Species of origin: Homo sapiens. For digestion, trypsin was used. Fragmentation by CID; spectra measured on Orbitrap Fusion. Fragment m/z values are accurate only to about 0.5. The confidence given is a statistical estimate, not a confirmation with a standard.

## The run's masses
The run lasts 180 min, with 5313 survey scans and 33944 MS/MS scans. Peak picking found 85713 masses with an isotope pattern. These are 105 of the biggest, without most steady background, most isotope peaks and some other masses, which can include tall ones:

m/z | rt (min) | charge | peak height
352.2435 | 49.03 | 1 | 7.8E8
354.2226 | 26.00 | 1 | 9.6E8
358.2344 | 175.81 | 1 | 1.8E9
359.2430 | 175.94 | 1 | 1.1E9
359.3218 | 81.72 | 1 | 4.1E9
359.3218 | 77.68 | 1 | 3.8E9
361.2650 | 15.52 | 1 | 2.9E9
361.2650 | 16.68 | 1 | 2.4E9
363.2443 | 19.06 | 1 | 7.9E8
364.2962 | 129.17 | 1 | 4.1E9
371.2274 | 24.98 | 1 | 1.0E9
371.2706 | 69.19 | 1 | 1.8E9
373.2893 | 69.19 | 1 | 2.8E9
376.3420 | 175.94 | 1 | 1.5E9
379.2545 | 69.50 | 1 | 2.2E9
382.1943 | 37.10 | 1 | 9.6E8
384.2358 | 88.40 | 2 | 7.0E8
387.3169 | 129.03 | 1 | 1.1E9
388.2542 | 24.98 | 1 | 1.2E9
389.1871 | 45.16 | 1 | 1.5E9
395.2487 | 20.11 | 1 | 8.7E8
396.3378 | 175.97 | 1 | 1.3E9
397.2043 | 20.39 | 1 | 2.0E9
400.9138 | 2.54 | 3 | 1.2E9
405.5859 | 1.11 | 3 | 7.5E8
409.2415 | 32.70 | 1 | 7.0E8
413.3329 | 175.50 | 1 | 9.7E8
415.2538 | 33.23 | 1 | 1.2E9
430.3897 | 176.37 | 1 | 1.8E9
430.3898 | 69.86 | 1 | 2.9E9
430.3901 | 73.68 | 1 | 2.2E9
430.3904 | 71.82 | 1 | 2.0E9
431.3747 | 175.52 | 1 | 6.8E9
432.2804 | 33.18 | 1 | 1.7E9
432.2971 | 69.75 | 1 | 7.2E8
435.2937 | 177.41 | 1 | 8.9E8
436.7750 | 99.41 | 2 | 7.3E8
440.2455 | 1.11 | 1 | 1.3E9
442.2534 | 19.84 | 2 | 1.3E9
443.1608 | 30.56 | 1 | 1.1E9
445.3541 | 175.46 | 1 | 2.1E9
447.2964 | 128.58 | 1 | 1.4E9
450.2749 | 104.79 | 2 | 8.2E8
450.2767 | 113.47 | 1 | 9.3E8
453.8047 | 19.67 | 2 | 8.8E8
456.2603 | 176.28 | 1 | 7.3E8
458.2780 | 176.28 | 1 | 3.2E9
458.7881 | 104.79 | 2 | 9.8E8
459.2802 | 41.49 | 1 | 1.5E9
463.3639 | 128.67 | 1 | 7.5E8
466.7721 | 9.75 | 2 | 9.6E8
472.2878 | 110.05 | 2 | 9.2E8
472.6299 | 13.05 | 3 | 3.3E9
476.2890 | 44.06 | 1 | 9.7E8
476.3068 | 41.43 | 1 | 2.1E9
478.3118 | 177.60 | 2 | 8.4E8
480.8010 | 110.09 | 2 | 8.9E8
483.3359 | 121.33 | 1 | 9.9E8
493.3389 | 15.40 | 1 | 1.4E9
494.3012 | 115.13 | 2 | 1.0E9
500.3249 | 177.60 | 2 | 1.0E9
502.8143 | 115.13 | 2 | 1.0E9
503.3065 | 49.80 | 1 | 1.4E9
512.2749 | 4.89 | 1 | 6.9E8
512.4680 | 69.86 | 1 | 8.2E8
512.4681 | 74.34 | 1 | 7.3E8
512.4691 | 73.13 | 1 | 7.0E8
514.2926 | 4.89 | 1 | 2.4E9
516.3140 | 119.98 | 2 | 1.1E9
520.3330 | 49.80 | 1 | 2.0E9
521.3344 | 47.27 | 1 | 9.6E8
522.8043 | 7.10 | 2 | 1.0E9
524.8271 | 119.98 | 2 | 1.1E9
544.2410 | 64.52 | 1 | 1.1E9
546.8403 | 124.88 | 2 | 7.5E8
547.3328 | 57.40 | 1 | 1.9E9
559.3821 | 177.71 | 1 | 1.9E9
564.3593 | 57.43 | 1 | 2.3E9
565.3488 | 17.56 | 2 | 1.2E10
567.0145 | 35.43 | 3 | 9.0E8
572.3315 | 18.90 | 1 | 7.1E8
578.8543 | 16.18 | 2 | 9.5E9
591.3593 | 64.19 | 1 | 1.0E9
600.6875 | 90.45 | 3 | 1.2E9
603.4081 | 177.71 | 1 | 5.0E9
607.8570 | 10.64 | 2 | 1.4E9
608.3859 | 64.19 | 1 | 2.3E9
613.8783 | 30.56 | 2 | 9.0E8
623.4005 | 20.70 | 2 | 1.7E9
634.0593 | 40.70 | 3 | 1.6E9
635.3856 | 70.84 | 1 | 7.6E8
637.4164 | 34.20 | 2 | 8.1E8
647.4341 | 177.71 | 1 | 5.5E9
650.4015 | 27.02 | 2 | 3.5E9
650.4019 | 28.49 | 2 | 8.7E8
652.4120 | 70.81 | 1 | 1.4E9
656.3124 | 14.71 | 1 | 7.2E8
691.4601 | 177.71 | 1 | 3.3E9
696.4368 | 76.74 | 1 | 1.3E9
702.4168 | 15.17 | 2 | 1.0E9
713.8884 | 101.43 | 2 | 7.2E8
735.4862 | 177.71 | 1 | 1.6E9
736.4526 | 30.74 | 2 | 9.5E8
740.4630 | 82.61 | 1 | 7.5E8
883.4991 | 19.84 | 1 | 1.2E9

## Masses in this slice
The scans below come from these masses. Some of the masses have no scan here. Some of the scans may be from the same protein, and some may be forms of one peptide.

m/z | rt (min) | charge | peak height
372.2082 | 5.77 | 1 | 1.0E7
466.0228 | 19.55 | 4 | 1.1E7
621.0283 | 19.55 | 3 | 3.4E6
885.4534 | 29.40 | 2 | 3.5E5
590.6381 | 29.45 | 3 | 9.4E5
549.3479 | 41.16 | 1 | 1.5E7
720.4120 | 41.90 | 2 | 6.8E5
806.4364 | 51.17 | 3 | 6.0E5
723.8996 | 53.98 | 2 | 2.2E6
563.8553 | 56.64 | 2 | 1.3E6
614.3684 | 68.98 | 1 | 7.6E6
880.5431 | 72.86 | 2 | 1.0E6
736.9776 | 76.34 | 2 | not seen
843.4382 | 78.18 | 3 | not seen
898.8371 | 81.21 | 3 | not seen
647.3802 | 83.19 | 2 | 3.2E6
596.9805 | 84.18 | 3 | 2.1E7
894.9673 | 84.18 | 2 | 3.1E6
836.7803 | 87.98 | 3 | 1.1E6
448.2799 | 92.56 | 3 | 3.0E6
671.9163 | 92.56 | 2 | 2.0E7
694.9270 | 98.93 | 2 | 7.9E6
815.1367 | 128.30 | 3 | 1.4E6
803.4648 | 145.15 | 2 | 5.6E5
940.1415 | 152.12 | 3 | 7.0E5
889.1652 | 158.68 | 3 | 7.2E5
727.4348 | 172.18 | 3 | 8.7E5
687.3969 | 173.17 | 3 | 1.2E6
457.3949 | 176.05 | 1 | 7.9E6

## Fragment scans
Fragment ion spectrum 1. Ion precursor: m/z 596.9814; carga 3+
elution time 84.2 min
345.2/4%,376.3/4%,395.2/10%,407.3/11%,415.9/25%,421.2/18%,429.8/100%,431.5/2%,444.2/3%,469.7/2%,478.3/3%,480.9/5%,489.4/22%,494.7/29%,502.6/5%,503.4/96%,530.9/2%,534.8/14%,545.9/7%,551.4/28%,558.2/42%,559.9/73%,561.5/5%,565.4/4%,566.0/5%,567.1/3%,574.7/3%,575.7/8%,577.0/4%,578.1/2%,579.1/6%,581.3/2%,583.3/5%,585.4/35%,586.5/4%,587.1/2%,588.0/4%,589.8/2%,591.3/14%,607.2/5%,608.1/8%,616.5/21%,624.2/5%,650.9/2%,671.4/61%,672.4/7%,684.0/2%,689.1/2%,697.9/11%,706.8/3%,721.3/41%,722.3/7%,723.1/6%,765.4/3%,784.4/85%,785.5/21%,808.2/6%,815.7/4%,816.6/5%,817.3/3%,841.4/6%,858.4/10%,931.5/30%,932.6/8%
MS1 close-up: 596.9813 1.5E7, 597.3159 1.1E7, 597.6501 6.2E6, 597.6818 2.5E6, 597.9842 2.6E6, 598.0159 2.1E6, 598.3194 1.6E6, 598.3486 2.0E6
Interpreted peaks:
* 395.2 = y3
* 558.2 = y4
* 671.4 = y5
* 784.4 = y6
* 931.5 = y7
* 534.8 = y8 2+
* 345.2 = b1
* 721.3 = b4
* 858.4 = b5
* 429.8 = b5 2+
* 503.4 = b6 2+
* 559.9 = b7 2+
* 616.5 = b8 2+
* 697.9 = b9 2+
* 841.4 = b5-NH3
* 494.7 = b6-NH3 2+ or b6-H2O 2+
* 591.3 = precursor-H2O 3+
* 672.4 = y5 13C
* 722.3 = b4 13C
* 785.5 = y6 13C
* 932.6 = y7 13C
Matches:
1) [+229.1629]-DVYNHFLLYYGR | 99%
Source protein: Transcription elongation factor SPT6 (SUPT6H, Q7KZ85)

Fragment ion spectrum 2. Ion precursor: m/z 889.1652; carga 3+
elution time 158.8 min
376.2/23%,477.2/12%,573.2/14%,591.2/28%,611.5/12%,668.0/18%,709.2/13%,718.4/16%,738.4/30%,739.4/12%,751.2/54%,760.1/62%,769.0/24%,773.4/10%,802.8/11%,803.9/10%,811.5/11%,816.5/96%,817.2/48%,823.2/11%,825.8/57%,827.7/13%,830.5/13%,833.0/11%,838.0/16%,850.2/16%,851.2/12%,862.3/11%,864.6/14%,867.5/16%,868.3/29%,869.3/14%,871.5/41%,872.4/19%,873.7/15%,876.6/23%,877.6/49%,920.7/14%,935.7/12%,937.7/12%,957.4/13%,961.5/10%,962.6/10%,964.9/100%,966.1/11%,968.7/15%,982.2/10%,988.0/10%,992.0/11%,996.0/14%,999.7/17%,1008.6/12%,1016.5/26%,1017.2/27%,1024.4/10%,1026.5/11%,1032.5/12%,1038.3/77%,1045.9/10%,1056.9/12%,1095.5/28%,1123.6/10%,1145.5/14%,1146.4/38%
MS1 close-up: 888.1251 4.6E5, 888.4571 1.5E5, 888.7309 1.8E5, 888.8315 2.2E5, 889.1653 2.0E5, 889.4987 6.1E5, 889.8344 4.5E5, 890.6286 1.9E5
Interpreted peaks:
* 376.2 = y1
* 477.2 = y2
* 591.2 = y3
* 738.4 = y4
* 1016.5 = y6
* 873.7 = y13 2+
* 611.5 = b10 2+
* 668.0 = b11 2+
* 769.0 = b13 2+
* 825.8 = b14 2+
* 964.9 = b16 2+
* 1038.3 = b17 2+
* 867.5 = y5-H2O
* 760.1 = b13-H2O 2+
* 816.5 = b14-H2O 2+
* 718.4 = b12 2+ or b5-H2O
* 1145.5 = b19 2+ or y19-H2O 2+
* 739.4 = y4 13C
Matches:
1) [+229.1629]-QLGAHSPSTLLTTLMFFNTK[+229.1629] | 99%
Source protein: Transcriptional regulator QRICH1 (QRICH1, Q2TAL8)

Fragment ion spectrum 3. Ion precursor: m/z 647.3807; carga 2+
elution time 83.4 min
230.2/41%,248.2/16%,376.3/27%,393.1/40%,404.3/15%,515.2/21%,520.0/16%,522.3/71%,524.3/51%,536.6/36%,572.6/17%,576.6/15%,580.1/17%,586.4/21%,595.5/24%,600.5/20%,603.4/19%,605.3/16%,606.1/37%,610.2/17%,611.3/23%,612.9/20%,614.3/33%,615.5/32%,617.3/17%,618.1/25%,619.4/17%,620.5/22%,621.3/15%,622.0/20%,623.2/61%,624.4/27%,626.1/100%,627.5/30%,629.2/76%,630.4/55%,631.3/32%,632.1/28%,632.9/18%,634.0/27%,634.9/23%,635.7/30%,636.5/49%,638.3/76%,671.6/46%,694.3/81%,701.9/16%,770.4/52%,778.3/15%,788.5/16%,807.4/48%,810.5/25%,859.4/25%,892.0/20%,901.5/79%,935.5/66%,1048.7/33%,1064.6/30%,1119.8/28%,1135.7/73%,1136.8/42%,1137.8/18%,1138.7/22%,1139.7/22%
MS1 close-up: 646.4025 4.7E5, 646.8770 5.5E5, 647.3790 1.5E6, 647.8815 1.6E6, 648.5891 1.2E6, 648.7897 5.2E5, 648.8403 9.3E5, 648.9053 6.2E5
Interpreted peaks:
* 600.5 = y5
* 671.6 = y6
* 770.4 = y7
* 901.5 = y8
* 393.1 = b1
* 524.3 = b2
* 623.2 = b3
* 694.3 = b4
* 807.4 = b5
* 935.5 = b6
* 1048.7 = b7
* 1119.8 = b8
* 605.3 = b3-H2O
* 595.5 = a3
* 638.3 = precursor-H2O 2+
Matches:
1) [+229.1629]-YMVALQIAR | 99%
Source protein: Transcription elongation factor SPT6 (SUPT6H, Q7KZ85)

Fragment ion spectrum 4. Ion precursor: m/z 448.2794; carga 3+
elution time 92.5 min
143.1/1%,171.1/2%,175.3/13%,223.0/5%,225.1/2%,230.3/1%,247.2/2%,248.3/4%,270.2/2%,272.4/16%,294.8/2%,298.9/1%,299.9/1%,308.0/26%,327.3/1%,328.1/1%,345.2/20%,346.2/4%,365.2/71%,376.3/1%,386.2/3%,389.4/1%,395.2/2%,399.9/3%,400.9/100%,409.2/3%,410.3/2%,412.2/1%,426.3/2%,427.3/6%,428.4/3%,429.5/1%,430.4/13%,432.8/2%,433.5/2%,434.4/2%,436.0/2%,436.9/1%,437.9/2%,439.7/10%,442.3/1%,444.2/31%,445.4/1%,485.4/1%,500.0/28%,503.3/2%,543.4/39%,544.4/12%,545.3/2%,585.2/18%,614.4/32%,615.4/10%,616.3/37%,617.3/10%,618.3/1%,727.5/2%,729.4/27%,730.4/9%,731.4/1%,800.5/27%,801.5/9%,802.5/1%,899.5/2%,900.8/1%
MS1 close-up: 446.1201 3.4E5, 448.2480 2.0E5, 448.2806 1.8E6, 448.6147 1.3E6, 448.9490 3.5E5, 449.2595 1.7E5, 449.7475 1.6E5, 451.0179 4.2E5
Interpreted peaks:
* 345.2 = y2
* 444.2 = y3
* 543.4 = y4
* 272.4 = y4 2+
* 614.4 = y5
* 308.0 = y5 2+
* 727.5 = y6
* 503.3 = b3
* 616.3 = b4
* 729.4 = b5
* 365.2 = b5 2+
* 800.5 = b6
* 400.9 = b6 2+
* 899.5 = b7
* 500.0 = b8 2+
* 585.2 = b9 2+
* 426.3 = y3-H2O
* 427.3 = y3-NH3
* 445.4 = y3 13C
* 544.4 = y4 13C
* 615.4 = y5 13C
* 617.3 = b4 13C
* 730.4 = b5 13C
* 801.5 = b6 13C
Matches:
1) [+229.1629]-ADSLLAVVK[+42.0106]R | 99%
Source protein: Scaffold attachment factor B1 (SAFB, Q15424) (or a close relative)

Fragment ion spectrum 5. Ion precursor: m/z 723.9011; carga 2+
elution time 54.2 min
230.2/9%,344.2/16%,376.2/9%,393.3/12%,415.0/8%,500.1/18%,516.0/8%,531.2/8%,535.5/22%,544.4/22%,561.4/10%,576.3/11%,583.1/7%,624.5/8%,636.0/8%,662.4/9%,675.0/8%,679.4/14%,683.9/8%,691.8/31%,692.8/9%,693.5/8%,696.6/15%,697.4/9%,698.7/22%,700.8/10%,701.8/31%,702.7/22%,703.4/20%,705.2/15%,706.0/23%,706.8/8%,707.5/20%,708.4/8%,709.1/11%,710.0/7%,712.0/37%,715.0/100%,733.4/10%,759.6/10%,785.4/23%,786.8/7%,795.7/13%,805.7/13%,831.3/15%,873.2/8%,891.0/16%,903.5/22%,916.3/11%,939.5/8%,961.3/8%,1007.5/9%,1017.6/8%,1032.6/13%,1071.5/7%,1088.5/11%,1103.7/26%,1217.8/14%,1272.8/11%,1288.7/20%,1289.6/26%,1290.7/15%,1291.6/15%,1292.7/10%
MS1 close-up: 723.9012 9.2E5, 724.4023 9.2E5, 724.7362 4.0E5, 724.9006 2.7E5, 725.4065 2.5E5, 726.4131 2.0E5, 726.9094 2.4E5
Interpreted peaks:
* 531.2 = y5
* 662.4 = y6
* 733.4 = y7
* 903.5 = y8
* 1032.6 = y9
* 1103.7 = y10
* 344.2 = b1
* 544.4 = b3
* 785.4 = b5
* 1017.6 = b7
* 1088.5 = b8
* 1272.8 = b10
* 1071.5 = b8-NH3
* 715.0 = precursor-H2O 2+
Matches:
1) [+229.1629]-NAEK[+42.0106]AMTALAR | 99%
Source protein: Pre-mRNA-splicing factor ISY1 homolog (ISY1, Q9ULR0)

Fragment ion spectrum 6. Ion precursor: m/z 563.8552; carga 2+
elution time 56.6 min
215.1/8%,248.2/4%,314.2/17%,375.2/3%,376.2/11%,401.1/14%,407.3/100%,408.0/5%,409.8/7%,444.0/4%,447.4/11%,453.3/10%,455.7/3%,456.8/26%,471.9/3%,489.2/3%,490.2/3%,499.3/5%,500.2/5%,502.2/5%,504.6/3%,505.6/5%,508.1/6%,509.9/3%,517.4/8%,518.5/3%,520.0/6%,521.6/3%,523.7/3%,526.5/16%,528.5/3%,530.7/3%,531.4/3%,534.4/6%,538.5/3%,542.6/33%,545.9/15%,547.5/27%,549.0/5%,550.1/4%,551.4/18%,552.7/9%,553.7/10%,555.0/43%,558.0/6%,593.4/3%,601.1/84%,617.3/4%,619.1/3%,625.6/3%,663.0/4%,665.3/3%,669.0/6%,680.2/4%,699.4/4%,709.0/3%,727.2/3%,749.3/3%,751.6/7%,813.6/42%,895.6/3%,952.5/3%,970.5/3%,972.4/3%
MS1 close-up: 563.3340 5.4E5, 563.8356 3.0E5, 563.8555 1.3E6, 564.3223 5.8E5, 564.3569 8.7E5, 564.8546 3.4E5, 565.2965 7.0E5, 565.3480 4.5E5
Interpreted peaks: nothing assigned
Matches: no peptide assigned

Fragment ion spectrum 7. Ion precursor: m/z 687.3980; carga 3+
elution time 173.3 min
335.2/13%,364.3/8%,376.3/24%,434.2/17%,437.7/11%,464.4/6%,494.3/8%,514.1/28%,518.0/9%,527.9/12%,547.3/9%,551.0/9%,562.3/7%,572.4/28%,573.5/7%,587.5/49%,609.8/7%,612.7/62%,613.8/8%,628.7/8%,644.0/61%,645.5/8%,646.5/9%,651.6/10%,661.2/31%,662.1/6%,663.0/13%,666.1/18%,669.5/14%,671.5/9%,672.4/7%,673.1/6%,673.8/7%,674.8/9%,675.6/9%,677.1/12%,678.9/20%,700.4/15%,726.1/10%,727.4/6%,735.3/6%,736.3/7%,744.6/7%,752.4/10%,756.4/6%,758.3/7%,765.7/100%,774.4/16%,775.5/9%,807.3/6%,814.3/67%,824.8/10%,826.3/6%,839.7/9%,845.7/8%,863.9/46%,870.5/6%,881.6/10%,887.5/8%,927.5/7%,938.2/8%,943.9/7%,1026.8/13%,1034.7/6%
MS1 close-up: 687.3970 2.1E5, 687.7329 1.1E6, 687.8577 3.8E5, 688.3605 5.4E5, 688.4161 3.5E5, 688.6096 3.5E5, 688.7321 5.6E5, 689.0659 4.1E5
Interpreted peaks:
* 335.2 = y2
* 434.2 = y3
* 547.3 = y4
* 661.2 = y5
* 774.4 = y6
* 887.5 = y7
* 1034.7 = y8
* 518.0 = y8 2+
* 927.5 = b7
* 514.1 = b8 2+
* 587.5 = b9 2+
* 644.0 = b10 2+
* 814.3 = b13 2+
* 863.9 = b14 2+
* 756.4 = y6-H2O
* 662.1 = y5 13C
* 775.5 = y6 13C
Matches:
1) [+229.1629]-SILTPEGVFILNLVC[+57.0215]R | 99%
Source protein: eEF1A lysine and N-terminal methyltransferase (METTL13, Q8N6R0)

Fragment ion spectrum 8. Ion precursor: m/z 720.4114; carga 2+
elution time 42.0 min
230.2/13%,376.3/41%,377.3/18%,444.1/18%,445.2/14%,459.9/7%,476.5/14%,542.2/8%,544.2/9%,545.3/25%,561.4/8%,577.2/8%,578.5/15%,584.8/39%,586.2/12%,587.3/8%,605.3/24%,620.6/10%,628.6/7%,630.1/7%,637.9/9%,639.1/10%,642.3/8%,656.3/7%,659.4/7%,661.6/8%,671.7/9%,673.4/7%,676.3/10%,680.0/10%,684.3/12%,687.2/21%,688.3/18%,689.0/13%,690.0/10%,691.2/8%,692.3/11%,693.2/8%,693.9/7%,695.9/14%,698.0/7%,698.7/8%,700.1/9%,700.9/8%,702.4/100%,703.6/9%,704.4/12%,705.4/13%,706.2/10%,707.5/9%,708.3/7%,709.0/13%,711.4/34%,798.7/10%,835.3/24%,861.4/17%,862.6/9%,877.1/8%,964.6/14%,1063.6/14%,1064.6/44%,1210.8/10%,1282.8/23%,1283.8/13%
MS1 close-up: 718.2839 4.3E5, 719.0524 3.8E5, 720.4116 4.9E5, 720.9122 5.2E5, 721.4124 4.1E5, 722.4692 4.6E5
Interpreted peaks:
* 376.3 = y1
* 578.5 = y3
* 835.3 = y5
* 964.6 = y6
* 1063.6 = y7
* 476.5 = b2
* 605.3 = b3
* 692.3 = b4
* 1064.6 = b7
* 561.4 = y3-NH3
* 711.4 = precursor-H2O 2+
Matches:
1) [+229.1629]-FVESK[+42.0106]SDK[+229.1629] | 99%
Source protein: Methylmalonate-semialdehyde/malonate-semialdehyde dehydrogenase [acylating], mitochondrial (ALDH6A1, Q02252)

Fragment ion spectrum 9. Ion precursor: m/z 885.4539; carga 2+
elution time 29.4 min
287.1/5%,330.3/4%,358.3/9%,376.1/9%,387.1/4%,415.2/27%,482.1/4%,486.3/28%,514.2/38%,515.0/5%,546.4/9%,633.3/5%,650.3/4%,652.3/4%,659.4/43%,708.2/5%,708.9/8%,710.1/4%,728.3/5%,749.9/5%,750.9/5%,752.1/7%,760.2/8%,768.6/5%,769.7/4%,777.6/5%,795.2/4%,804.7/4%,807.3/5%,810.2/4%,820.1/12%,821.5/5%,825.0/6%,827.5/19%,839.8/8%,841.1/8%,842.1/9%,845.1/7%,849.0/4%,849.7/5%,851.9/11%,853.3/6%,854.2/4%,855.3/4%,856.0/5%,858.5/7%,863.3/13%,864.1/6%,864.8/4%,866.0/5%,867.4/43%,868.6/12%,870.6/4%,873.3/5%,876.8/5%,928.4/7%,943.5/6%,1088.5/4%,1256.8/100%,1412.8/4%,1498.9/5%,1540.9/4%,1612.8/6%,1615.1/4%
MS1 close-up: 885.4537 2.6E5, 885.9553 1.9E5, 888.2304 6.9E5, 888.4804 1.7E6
Interpreted peaks:
* 827.5 = y6
* 928.4 = y7
* 1088.5 = y8
* 1256.8 = y10
* 1412.8 = y12
* 287.1 = b1
* 358.3 = b2
* 415.2 = b3
* 514.2 = b4
* 842.1 = b7
* 943.5 = b8
* 330.3 = a2
* 387.1 = a3
* 486.3 = a4
Matches:
1) [+229.1629]-GAGVPAC[+57.0215]TPC[+57.0215]K[+42.0106]QPR | 99%
Source protein: F-box/LRR-repeat protein 17 (FBXL17, Q9UF56)

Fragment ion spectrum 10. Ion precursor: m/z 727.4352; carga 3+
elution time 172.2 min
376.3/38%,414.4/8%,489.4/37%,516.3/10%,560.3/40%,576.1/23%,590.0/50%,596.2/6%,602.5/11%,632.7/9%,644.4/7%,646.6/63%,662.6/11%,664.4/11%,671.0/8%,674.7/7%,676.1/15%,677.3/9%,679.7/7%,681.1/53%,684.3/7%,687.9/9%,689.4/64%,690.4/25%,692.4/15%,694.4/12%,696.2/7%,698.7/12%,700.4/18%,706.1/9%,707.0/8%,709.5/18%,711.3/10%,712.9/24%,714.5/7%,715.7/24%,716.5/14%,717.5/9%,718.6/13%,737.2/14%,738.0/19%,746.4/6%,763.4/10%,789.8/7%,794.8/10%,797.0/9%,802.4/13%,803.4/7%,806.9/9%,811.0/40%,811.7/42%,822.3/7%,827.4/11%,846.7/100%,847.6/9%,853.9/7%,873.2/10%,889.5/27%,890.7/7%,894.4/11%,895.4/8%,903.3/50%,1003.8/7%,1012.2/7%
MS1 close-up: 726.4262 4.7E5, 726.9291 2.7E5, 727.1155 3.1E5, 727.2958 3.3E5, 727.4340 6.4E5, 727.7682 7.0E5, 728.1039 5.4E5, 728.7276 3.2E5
Interpreted peaks:
* 376.3 = y1
* 489.4 = y2
* 560.3 = y3
* 689.4 = y4
* 889.5 = y6
* 827.4 = b5
* 414.4 = b5 2+
* 516.3 = b7 2+
* 590.0 = b8 2+
* 646.6 = b9 2+
* 811.0 = b12 2+
* 846.7 = b13 2+
* 903.3 = b14 2+
* 681.1 = b10-H2O 2+
Matches:
1) [+229.1629]-LFLSHFGFLSLEALK[+229.1629] | 99%
Source protein: Ral GTPase-activating protein subunit beta (RALGAPB, Q86X10)

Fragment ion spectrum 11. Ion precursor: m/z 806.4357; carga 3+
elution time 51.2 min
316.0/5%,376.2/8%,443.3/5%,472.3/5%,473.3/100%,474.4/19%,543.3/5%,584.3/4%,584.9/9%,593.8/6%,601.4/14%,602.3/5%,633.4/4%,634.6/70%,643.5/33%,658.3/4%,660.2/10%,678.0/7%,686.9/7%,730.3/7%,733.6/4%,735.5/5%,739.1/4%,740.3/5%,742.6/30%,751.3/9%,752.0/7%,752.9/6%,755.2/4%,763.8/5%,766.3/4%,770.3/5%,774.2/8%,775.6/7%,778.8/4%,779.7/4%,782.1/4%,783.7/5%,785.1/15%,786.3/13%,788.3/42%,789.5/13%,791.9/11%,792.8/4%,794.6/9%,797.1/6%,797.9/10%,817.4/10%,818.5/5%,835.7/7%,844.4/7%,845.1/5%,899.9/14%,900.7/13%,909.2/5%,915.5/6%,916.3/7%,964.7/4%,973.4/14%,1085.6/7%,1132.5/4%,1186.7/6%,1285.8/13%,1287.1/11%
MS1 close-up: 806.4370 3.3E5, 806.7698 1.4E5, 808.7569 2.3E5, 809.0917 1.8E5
Interpreted peaks:
* 376.2 = y1
* 473.3 = y2
* 601.4 = y3
* 730.3 = y4
* 817.4 = y5
* 1132.5 = y8
* 443.3 = b3
* 658.3 = b5
* 915.5 = b8
* 1085.6 = b9
* 543.3 = b9 2+
* 1186.7 = b10
* 593.8 = b10 2+
* 1285.8 = b11
* 643.5 = b11 2+
* 686.9 = b12 2+
* 751.3 = b13 2+
* 844.4 = b15 2+
* 909.2 = b16 2+
* 973.4 = b17 2+
* 584.3 = y3-NH3
* 584.9 = b10-H2O 2+
* 634.6 = b11-H2O 2+
* 742.6 = b13-H2O 2+
* 791.9 = b14-H2O 2+
* 899.9 = b16-H2O 2+
* 474.4 = y2 13C
* 602.3 = y3 13C
* 818.5 = y5 13C
Matches:
1) [+229.1629]-AAASQGAEK[+42.0106]TVSEVSEQPK[+229.1629] | 99%
Source protein: G patch domain-containing protein 8 (GPATCH8, Q9UKJ3)

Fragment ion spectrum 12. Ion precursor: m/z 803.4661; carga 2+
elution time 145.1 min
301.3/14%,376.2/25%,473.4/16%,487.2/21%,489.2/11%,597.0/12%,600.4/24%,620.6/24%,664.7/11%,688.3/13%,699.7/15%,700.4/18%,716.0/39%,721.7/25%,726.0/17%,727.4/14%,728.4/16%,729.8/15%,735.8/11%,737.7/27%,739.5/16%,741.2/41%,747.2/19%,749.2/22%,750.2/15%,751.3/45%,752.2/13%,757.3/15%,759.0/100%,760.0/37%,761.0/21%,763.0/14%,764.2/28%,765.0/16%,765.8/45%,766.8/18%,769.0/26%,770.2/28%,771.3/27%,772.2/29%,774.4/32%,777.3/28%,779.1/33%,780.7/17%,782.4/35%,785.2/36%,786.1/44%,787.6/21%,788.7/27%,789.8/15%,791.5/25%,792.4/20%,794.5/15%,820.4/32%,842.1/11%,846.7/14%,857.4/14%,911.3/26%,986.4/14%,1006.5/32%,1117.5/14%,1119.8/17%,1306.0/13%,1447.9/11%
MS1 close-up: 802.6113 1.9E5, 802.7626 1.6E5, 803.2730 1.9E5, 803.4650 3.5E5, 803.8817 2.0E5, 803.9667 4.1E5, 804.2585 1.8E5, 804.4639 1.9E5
Interpreted peaks:
* 376.2 = y1
* 489.2 = y2
* 620.6 = y3
* 749.2 = y4
* 820.4 = y5
* 1006.5 = y6
* 1119.8 = y7
* 301.3 = b1
* 487.2 = b2
* 600.4 = b3
* 857.4 = b5
* 986.4 = b6
* 1117.5 = b7
* 794.5 = precursor-H2O 2+
Matches:
1) [+229.1629]-AWLWAEMLK[+229.1629] | 99%
Source protein: THO complex subunit 6 (THOC6, Q86W42)

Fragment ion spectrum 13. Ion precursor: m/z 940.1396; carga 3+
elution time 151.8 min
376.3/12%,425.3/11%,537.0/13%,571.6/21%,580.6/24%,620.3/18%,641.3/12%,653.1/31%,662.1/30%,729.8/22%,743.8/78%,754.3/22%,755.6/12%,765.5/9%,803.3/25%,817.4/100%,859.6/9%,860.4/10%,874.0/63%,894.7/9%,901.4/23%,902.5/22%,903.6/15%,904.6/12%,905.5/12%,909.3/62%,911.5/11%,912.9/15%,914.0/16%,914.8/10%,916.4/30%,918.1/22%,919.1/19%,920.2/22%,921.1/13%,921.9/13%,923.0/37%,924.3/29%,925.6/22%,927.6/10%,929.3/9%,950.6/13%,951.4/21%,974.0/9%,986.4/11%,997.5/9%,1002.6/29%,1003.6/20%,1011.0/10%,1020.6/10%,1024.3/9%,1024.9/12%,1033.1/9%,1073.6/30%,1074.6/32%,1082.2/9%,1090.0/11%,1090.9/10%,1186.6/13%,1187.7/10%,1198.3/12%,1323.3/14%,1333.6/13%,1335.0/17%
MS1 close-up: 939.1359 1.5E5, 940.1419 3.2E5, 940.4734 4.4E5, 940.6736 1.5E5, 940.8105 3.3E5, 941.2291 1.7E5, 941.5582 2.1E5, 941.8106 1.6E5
Interpreted peaks:
* 425.3 = y3
* 641.3 = y5
* 754.3 = y6
* 901.4 = y7
* 1002.6 = y8
* 1073.6 = y9
* 1186.6 = y10
* 1333.6 = y11
* 874.0 = y14 2+
* 537.0 = b7 2+
* 580.6 = b8 2+
* 662.1 = b9 2+
* 743.8 = b10 2+
* 909.3 = b13 2+
* 1033.1 = b15 2+
* 950.6 = b14-H2O 2+
* 1003.6 = y8 13C
* 1187.7 = y10 13C
Matches:
1) [+229.1629]-LQEGYDHSYYFIATFITDHIR | 99%
Source protein: S-formylglutathione hydrolase (ESD, P10768)

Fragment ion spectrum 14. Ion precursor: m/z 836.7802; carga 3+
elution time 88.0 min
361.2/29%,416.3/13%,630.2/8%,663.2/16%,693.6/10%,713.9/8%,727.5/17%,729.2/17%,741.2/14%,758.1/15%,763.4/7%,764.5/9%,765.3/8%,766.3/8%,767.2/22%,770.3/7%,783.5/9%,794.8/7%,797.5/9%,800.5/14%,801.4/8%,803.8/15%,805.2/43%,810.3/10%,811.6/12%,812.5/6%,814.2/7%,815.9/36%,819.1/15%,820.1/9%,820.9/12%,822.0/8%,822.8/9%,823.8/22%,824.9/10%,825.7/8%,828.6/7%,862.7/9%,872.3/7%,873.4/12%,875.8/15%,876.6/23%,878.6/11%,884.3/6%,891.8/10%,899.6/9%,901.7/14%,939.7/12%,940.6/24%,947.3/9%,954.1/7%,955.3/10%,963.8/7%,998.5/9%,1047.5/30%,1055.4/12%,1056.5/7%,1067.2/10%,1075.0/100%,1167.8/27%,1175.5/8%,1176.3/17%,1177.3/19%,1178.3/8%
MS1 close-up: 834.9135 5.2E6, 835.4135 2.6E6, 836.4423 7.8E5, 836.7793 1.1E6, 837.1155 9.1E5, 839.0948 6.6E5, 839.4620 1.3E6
Against scan 4, this peptide measures about 1165.50 Da heavier. Recurring here: that scan's b6 and b7. Moved by the same mass, divided by the ion's charge: that scan's b9 2+ to 1167.8 (b20 2+ here).
Interpreted peaks:
* 361.2 = y3
* 630.2 = y6
* 758.1 = y7
* 1055.4 = y10
* 805.2 = y14 2+
* 947.3 = y17 2+
* 1047.5 = y19 2+
* 416.3 = b2
* 800.5 = b6
* 899.6 = b7
* 998.5 = b8
* 663.2 = b10 2+
* 727.5 = b11 2+
* 811.6 = b13 2+
* 1075.0 = b18 2+
* 1167.8 = b20 2+
* 801.4 = b6 13C
* 1056.5 = y10 13C
Matches:
1) [+229.1629]-ADSLLAVVK[+42.0106]REPAEQPGDGER | 99%
Source protein: Scaffold attachment factor B1 (SAFB, Q15424) (or a close relative)

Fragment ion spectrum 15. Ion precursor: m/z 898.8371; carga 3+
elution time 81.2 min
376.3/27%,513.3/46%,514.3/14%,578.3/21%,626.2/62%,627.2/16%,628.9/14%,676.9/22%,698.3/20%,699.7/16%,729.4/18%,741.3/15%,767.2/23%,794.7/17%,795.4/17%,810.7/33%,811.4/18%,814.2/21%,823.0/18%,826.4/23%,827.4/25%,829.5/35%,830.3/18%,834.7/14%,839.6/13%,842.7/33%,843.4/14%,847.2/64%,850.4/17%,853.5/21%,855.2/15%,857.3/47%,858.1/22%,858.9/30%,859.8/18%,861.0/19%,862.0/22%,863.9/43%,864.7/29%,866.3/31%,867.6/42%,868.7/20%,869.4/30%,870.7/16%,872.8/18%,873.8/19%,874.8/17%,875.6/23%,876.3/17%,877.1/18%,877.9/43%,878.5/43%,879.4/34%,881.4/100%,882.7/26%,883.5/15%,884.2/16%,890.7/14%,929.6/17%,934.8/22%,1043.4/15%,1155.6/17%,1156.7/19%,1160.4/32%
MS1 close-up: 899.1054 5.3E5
Interpreted peaks:
* 376.3 = y1
* 513.3 = y2
* 626.2 = y3
* 729.4 = b5
* 857.3 = b6
* 1155.6 = b9
* 628.9 = b10 2+
* 814.2 = b13 2+
* 877.9 = b14 2+
* 934.8 = b15 2+
* 826.4 = y5 or y12 2+
* 514.3 = y2 13C
* 627.2 = y3 13C
Matches:
1) [+229.1629]-TQQAAQANITLQEQIEAIHK[+229.1629] selected as M+1 | 55%
Source protein: Splicing factor 3A subunit 1 (SF3A1, Q15459), if the peptide is right

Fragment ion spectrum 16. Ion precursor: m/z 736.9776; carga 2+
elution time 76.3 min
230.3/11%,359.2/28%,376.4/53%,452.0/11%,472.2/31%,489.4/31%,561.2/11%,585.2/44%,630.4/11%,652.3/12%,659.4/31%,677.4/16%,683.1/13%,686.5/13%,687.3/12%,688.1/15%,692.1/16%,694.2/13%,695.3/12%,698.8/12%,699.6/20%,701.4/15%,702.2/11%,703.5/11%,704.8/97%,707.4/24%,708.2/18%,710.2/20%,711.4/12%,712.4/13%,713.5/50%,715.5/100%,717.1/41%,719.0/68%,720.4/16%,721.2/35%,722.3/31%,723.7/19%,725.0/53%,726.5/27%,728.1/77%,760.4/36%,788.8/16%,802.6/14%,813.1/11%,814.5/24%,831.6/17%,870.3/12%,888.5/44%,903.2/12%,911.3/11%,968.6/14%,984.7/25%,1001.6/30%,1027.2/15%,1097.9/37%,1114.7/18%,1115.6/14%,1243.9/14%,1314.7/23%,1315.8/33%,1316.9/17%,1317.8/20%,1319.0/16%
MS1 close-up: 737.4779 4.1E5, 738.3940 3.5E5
Interpreted peaks:
* 376.4 = y1
* 489.4 = y2
* 659.4 = y3
* 760.4 = y4
* 888.5 = y5
* 1001.6 = y6
* 1114.7 = y7
* 359.2 = b1
* 472.2 = b2
* 585.2 = b3
* 713.5 = b4
* 814.5 = b5
* 984.7 = b6 or y6-NH3
* 728.1 = precursor-H2O 2+
* 1115.6 = y7 13C
Matches:
1) [+229.1629]-ELLQTK[+42.0106]LK[+229.1629] | 85%
2) [+229.1629]-EIIQTK[+42.0106]LK[+229.1629] | 10%
Source protein: Fatty acid CoA ligase Acsl3 (ACSL3, O95573) (or a close relative)

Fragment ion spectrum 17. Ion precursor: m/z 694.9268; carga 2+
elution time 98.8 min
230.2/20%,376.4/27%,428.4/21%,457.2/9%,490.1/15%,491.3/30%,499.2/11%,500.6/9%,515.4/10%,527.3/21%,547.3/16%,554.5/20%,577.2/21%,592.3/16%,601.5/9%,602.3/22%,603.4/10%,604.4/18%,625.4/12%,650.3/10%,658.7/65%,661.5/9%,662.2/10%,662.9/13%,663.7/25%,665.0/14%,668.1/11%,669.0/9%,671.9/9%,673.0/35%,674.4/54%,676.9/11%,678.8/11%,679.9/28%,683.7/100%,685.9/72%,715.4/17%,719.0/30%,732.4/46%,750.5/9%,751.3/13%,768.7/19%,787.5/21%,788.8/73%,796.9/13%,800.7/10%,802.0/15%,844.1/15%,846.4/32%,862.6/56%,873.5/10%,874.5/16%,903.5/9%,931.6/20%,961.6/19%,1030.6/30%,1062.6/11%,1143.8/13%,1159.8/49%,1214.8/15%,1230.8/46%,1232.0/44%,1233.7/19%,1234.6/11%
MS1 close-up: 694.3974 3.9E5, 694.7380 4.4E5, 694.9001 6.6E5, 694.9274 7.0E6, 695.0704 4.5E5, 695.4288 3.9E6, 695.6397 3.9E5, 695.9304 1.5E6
Interpreted peaks:
* 515.4 = y5
* 602.3 = y6
* 715.4 = y7
* 862.6 = y8
* 961.6 = y9
* 1062.6 = y10
* 428.4 = b2
* 527.3 = b3
* 674.4 = b4
* 787.5 = b5
* 874.5 = b6
* 931.6 = b7
* 1030.6 = b8
* 1143.8 = b9
* 1214.8 = b10
* 903.5 = a7
* 685.9 = precursor-H2O 2+
* 603.4 = y6 13C
Matches:
1) [+229.1629]-PTVFISGVIAR | 99%
Source protein: Death-associated protein 1 (DAP, P51397)

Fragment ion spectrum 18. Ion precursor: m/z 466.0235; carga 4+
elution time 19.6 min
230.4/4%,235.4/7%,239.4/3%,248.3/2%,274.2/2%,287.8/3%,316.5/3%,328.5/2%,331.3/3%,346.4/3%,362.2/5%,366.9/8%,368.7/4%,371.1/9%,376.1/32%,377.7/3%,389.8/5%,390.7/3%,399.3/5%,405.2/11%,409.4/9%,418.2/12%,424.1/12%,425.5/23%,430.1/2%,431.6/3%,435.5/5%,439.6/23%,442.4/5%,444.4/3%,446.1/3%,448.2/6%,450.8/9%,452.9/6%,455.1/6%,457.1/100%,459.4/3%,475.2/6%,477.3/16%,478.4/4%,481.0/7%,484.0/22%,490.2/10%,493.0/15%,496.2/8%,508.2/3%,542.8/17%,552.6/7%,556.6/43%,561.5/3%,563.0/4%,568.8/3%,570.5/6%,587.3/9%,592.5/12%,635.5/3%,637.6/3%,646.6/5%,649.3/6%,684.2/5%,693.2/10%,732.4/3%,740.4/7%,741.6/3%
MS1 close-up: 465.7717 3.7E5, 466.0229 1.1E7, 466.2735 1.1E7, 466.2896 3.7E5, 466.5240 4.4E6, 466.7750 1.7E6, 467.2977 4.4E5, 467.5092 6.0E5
Interpreted peaks:
* 376.1 = y1
* 477.3 = y2
* 592.5 = y3
* 649.3 = y4
* 493.0 = y7 2+
* 442.4 = b2
* 740.4 = b4
* 439.6 = b5 2+
* 556.6 = b7 2+
* 405.2 = b8 3+
* 693.2 = b10 2+
* 496.2 = b11 3+
* 371.1 = b4 2+ or b7 3+
* 424.1 = b9 3+ or b2-H2O
* 478.4 = y2 13C
Matches:
1) [+229.1629]-IVQK[+42.0106]HPHTGDTK[+229.1629] | 99%
Source protein: Death-associated protein 1 (DAP, P51397)

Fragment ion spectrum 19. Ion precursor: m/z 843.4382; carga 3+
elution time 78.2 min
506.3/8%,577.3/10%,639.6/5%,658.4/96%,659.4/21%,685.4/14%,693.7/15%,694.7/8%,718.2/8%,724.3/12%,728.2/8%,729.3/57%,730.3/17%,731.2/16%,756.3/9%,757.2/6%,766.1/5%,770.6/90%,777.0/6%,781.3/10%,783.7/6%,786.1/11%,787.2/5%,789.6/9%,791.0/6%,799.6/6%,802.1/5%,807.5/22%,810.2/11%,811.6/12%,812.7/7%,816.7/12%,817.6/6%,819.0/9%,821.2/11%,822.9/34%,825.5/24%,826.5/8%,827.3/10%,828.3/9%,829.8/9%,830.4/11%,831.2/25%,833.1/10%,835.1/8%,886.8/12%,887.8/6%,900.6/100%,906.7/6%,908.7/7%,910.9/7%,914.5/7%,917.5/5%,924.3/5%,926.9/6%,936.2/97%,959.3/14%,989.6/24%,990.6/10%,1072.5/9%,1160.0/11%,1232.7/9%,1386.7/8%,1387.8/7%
Interpreted peaks:
* 658.4 = y4
* 729.3 = y5
* 989.6 = y7
* 830.4 = b5
* 959.3 = b6
* 1072.5 = b7
* 1232.7 = b8
* 685.4 = b9 2+
* 770.6 = b10 2+
* 900.6 = b12 2+
* 936.2 = b13 2+
* 825.5 = y6-NH3
* 926.9 = b13-H2O 2+
* 659.4 = y4 13C
* 730.3 = y5 13C
* 826.5 = y6-NH3 13C
* 990.6 = y7 13C
Matches:
1) [+229.1629]-C[+57.0215]PEDVELC[+57.0215]HK[+42.0106]FIAPGQK[+229.1629] | 99%
Source protein: Asparaginyl-tRNA synthetase (NARS2, Q96I59)

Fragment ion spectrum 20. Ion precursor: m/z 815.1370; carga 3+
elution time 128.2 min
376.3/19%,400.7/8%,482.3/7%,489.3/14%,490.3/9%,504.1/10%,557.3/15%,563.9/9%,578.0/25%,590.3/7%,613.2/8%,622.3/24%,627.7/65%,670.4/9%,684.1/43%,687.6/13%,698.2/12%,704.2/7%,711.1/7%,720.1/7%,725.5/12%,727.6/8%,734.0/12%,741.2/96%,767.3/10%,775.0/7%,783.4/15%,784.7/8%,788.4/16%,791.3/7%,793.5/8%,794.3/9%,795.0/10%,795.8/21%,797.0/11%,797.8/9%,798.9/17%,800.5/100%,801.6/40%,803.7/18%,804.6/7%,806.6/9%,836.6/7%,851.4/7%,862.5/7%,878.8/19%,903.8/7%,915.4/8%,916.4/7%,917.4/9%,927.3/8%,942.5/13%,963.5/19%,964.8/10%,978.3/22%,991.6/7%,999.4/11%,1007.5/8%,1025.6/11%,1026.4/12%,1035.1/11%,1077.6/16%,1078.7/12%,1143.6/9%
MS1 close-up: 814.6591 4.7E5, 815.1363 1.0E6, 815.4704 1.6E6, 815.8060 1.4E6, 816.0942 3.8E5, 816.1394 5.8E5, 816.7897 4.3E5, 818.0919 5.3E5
Interpreted peaks:
* 376.3 = y1
* 489.3 = y2
* 590.3 = y3
* 800.5 = y5
* 400.7 = y5 2+
* 963.5 = y6
* 482.3 = y6 2+
* 1077.6 = y7
* 698.2 = b4
* 1007.5 = b7
* 578.0 = b8 2+
* 627.7 = b9 2+
* 684.1 = b10 2+
* 741.2 = b11 2+
* 978.3 = b15 2+
* 1025.6 = b16-H2O 2+
* 783.4 = y5-NH3 or a5
* 801.6 = y5 13C
* 1078.7 = y7 13C
Matches:
1) [+229.1629]-HC[+57.0215]GNIPVFVINYPLTLK[+229.1629] | 99%
Source protein: Asparaginyl-tRNA synthetase (NARS2, Q96I59)

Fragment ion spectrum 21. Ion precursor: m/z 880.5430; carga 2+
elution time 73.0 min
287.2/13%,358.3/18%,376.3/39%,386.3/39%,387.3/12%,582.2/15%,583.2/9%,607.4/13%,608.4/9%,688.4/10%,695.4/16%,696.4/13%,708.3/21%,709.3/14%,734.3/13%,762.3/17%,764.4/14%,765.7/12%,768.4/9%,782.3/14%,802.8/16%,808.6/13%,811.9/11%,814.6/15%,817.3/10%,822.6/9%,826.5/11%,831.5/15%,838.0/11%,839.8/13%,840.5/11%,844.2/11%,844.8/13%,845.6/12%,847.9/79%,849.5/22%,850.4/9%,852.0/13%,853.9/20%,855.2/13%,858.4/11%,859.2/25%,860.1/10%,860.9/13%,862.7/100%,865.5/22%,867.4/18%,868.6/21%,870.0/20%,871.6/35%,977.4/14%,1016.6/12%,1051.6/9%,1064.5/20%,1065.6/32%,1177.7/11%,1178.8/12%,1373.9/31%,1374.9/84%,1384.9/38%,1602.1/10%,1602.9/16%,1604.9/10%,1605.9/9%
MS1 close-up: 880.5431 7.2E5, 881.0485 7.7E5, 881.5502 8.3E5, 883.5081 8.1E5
Interpreted peaks:
* 376.3 = y1
* 607.4 = y4
* 708.3 = y5
* 977.4 = y7
* 1064.5 = y8
* 1177.7 = y9
* 1373.9 = y11
* 287.2 = b1
* 386.3 = b2
* 582.2 = b4
* 695.4 = b5
* 782.3 = b6
* 1051.6 = b8
* 764.4 = b6-H2O
* 358.3 = a2 or y1-H2O
* 387.3 = b2 13C
Matches:
1) [+229.1629]-GVPVISVK[+42.0106]TSGSK[+229.1629] selected as M+1 | 99%
Source protein: Scaffold attachment factor B1 (SAFB, Q15424)

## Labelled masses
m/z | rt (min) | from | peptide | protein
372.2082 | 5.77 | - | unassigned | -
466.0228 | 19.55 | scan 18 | [+229.1629]-IVQK[+42.0106]HPHTGDTK[+229.1629] | DAP
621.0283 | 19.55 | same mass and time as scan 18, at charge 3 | [+229.1629]-IVQK[+42.0106]HPHTGDTK[+229.1629] | DAP
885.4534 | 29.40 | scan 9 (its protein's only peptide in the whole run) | [+229.1629]-GAGVPAC[+57.0215]TPC[+57.0215]K[+42.0106]QPR | FBXL17 (rests on one peptide)
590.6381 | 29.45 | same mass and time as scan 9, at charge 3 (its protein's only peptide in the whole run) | [+229.1629]-GAGVPAC[+57.0215]TPC[+57.0215]K[+42.0106]QPR | FBXL17 (rests on one peptide)
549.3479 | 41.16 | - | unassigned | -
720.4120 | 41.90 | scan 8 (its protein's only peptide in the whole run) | [+229.1629]-FVESK[+42.0106]SDK[+229.1629] | ALDH6A1 (rests on one peptide)
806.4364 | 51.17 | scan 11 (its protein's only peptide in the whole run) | [+229.1629]-AAASQGAEK[+42.0106]TVSEVSEQPK[+229.1629] | GPATCH8 (rests on one peptide)
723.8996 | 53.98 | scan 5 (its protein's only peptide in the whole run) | [+229.1629]-NAEK[+42.0106]AMTALAR | ISY1 (rests on one peptide)
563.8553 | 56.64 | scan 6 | unassigned | -
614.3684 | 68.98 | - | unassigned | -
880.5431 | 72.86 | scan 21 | [+229.1629]-GVPVISVK[+42.0106]TSGSK[+229.1629] selected as M+1 | SAFB
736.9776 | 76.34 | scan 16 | [+229.1629]-ELLQTK[+42.0106]LK[+229.1629] | ACSL3 (or a close relative)
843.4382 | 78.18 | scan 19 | [+229.1629]-C[+57.0215]PEDVELC[+57.0215]HK[+42.0106]FIAPGQK[+229.1629] | NARS2
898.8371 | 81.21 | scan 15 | [+229.1629]-TQQAAQANITLQEQIEAIHK[+229.1629] selected as M+1 (uncertain) | SF3A1, if the peptide is right
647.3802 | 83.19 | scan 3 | [+229.1629]-YMVALQIAR | SUPT6H
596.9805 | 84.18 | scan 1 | [+229.1629]-DVYNHFLLYYGR | SUPT6H
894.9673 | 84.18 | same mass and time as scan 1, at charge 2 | [+229.1629]-DVYNHFLLYYGR | SUPT6H
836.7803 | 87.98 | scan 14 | [+229.1629]-ADSLLAVVK[+42.0106]REPAEQPGDGER | SAFB (or a close relative)
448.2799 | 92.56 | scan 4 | [+229.1629]-ADSLLAVVK[+42.0106]R | SAFB (or a close relative)
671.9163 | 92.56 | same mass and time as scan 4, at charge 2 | [+229.1629]-ADSLLAVVK[+42.0106]R | SAFB (or a close relative)
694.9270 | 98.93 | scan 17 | [+229.1629]-PTVFISGVIAR | DAP
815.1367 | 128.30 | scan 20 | [+229.1629]-HC[+57.0215]GNIPVFVINYPLTLK[+229.1629] | NARS2
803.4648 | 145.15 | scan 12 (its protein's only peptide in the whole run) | [+229.1629]-AWLWAEMLK[+229.1629] | THOC6 (rests on one peptide)
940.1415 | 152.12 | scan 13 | [+229.1629]-LQEGYDHSYYFIATFITDHIR | ESD
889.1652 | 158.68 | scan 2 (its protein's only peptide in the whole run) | [+229.1629]-QLGAHSPSTLLTTLMFFNTK[+229.1629] | QRICH1 (rests on one peptide)
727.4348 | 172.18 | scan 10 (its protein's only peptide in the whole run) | [+229.1629]-LFLSHFGFLSLEALK[+229.1629] | RALGAPB (rests on one peptide)
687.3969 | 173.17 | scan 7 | [+229.1629]-SILTPEGVFILNLVC[+57.0215]R | METTL13
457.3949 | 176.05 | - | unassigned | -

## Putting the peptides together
- Scans 1 and 3: 2 peptides of Transcription elongation factor SPT6 (SUPT6H, Q7KZ85). These scans cover residues 462-473 and 590-598 of its 1726 residues.
- Scans 4, 14 and 21: 3 peptides of Scaffold attachment factor B1 (SAFB, Q15424). These scans cover residues 286-306 and 571-583 of its 915 residues. 2 of the peptides could also come from a close relative.
- Scans 17 and 18: 2 peptides of Death-associated protein 1 (DAP, P51397). These scans cover residues 26-37 and 55-65 of its 102 residues.
- Scans 19 and 20: 2 peptides of Asparaginyl-tRNA synthetase (NARS2, Q96I59). These scans cover residues 291-307 and 358-374 of its 477 residues.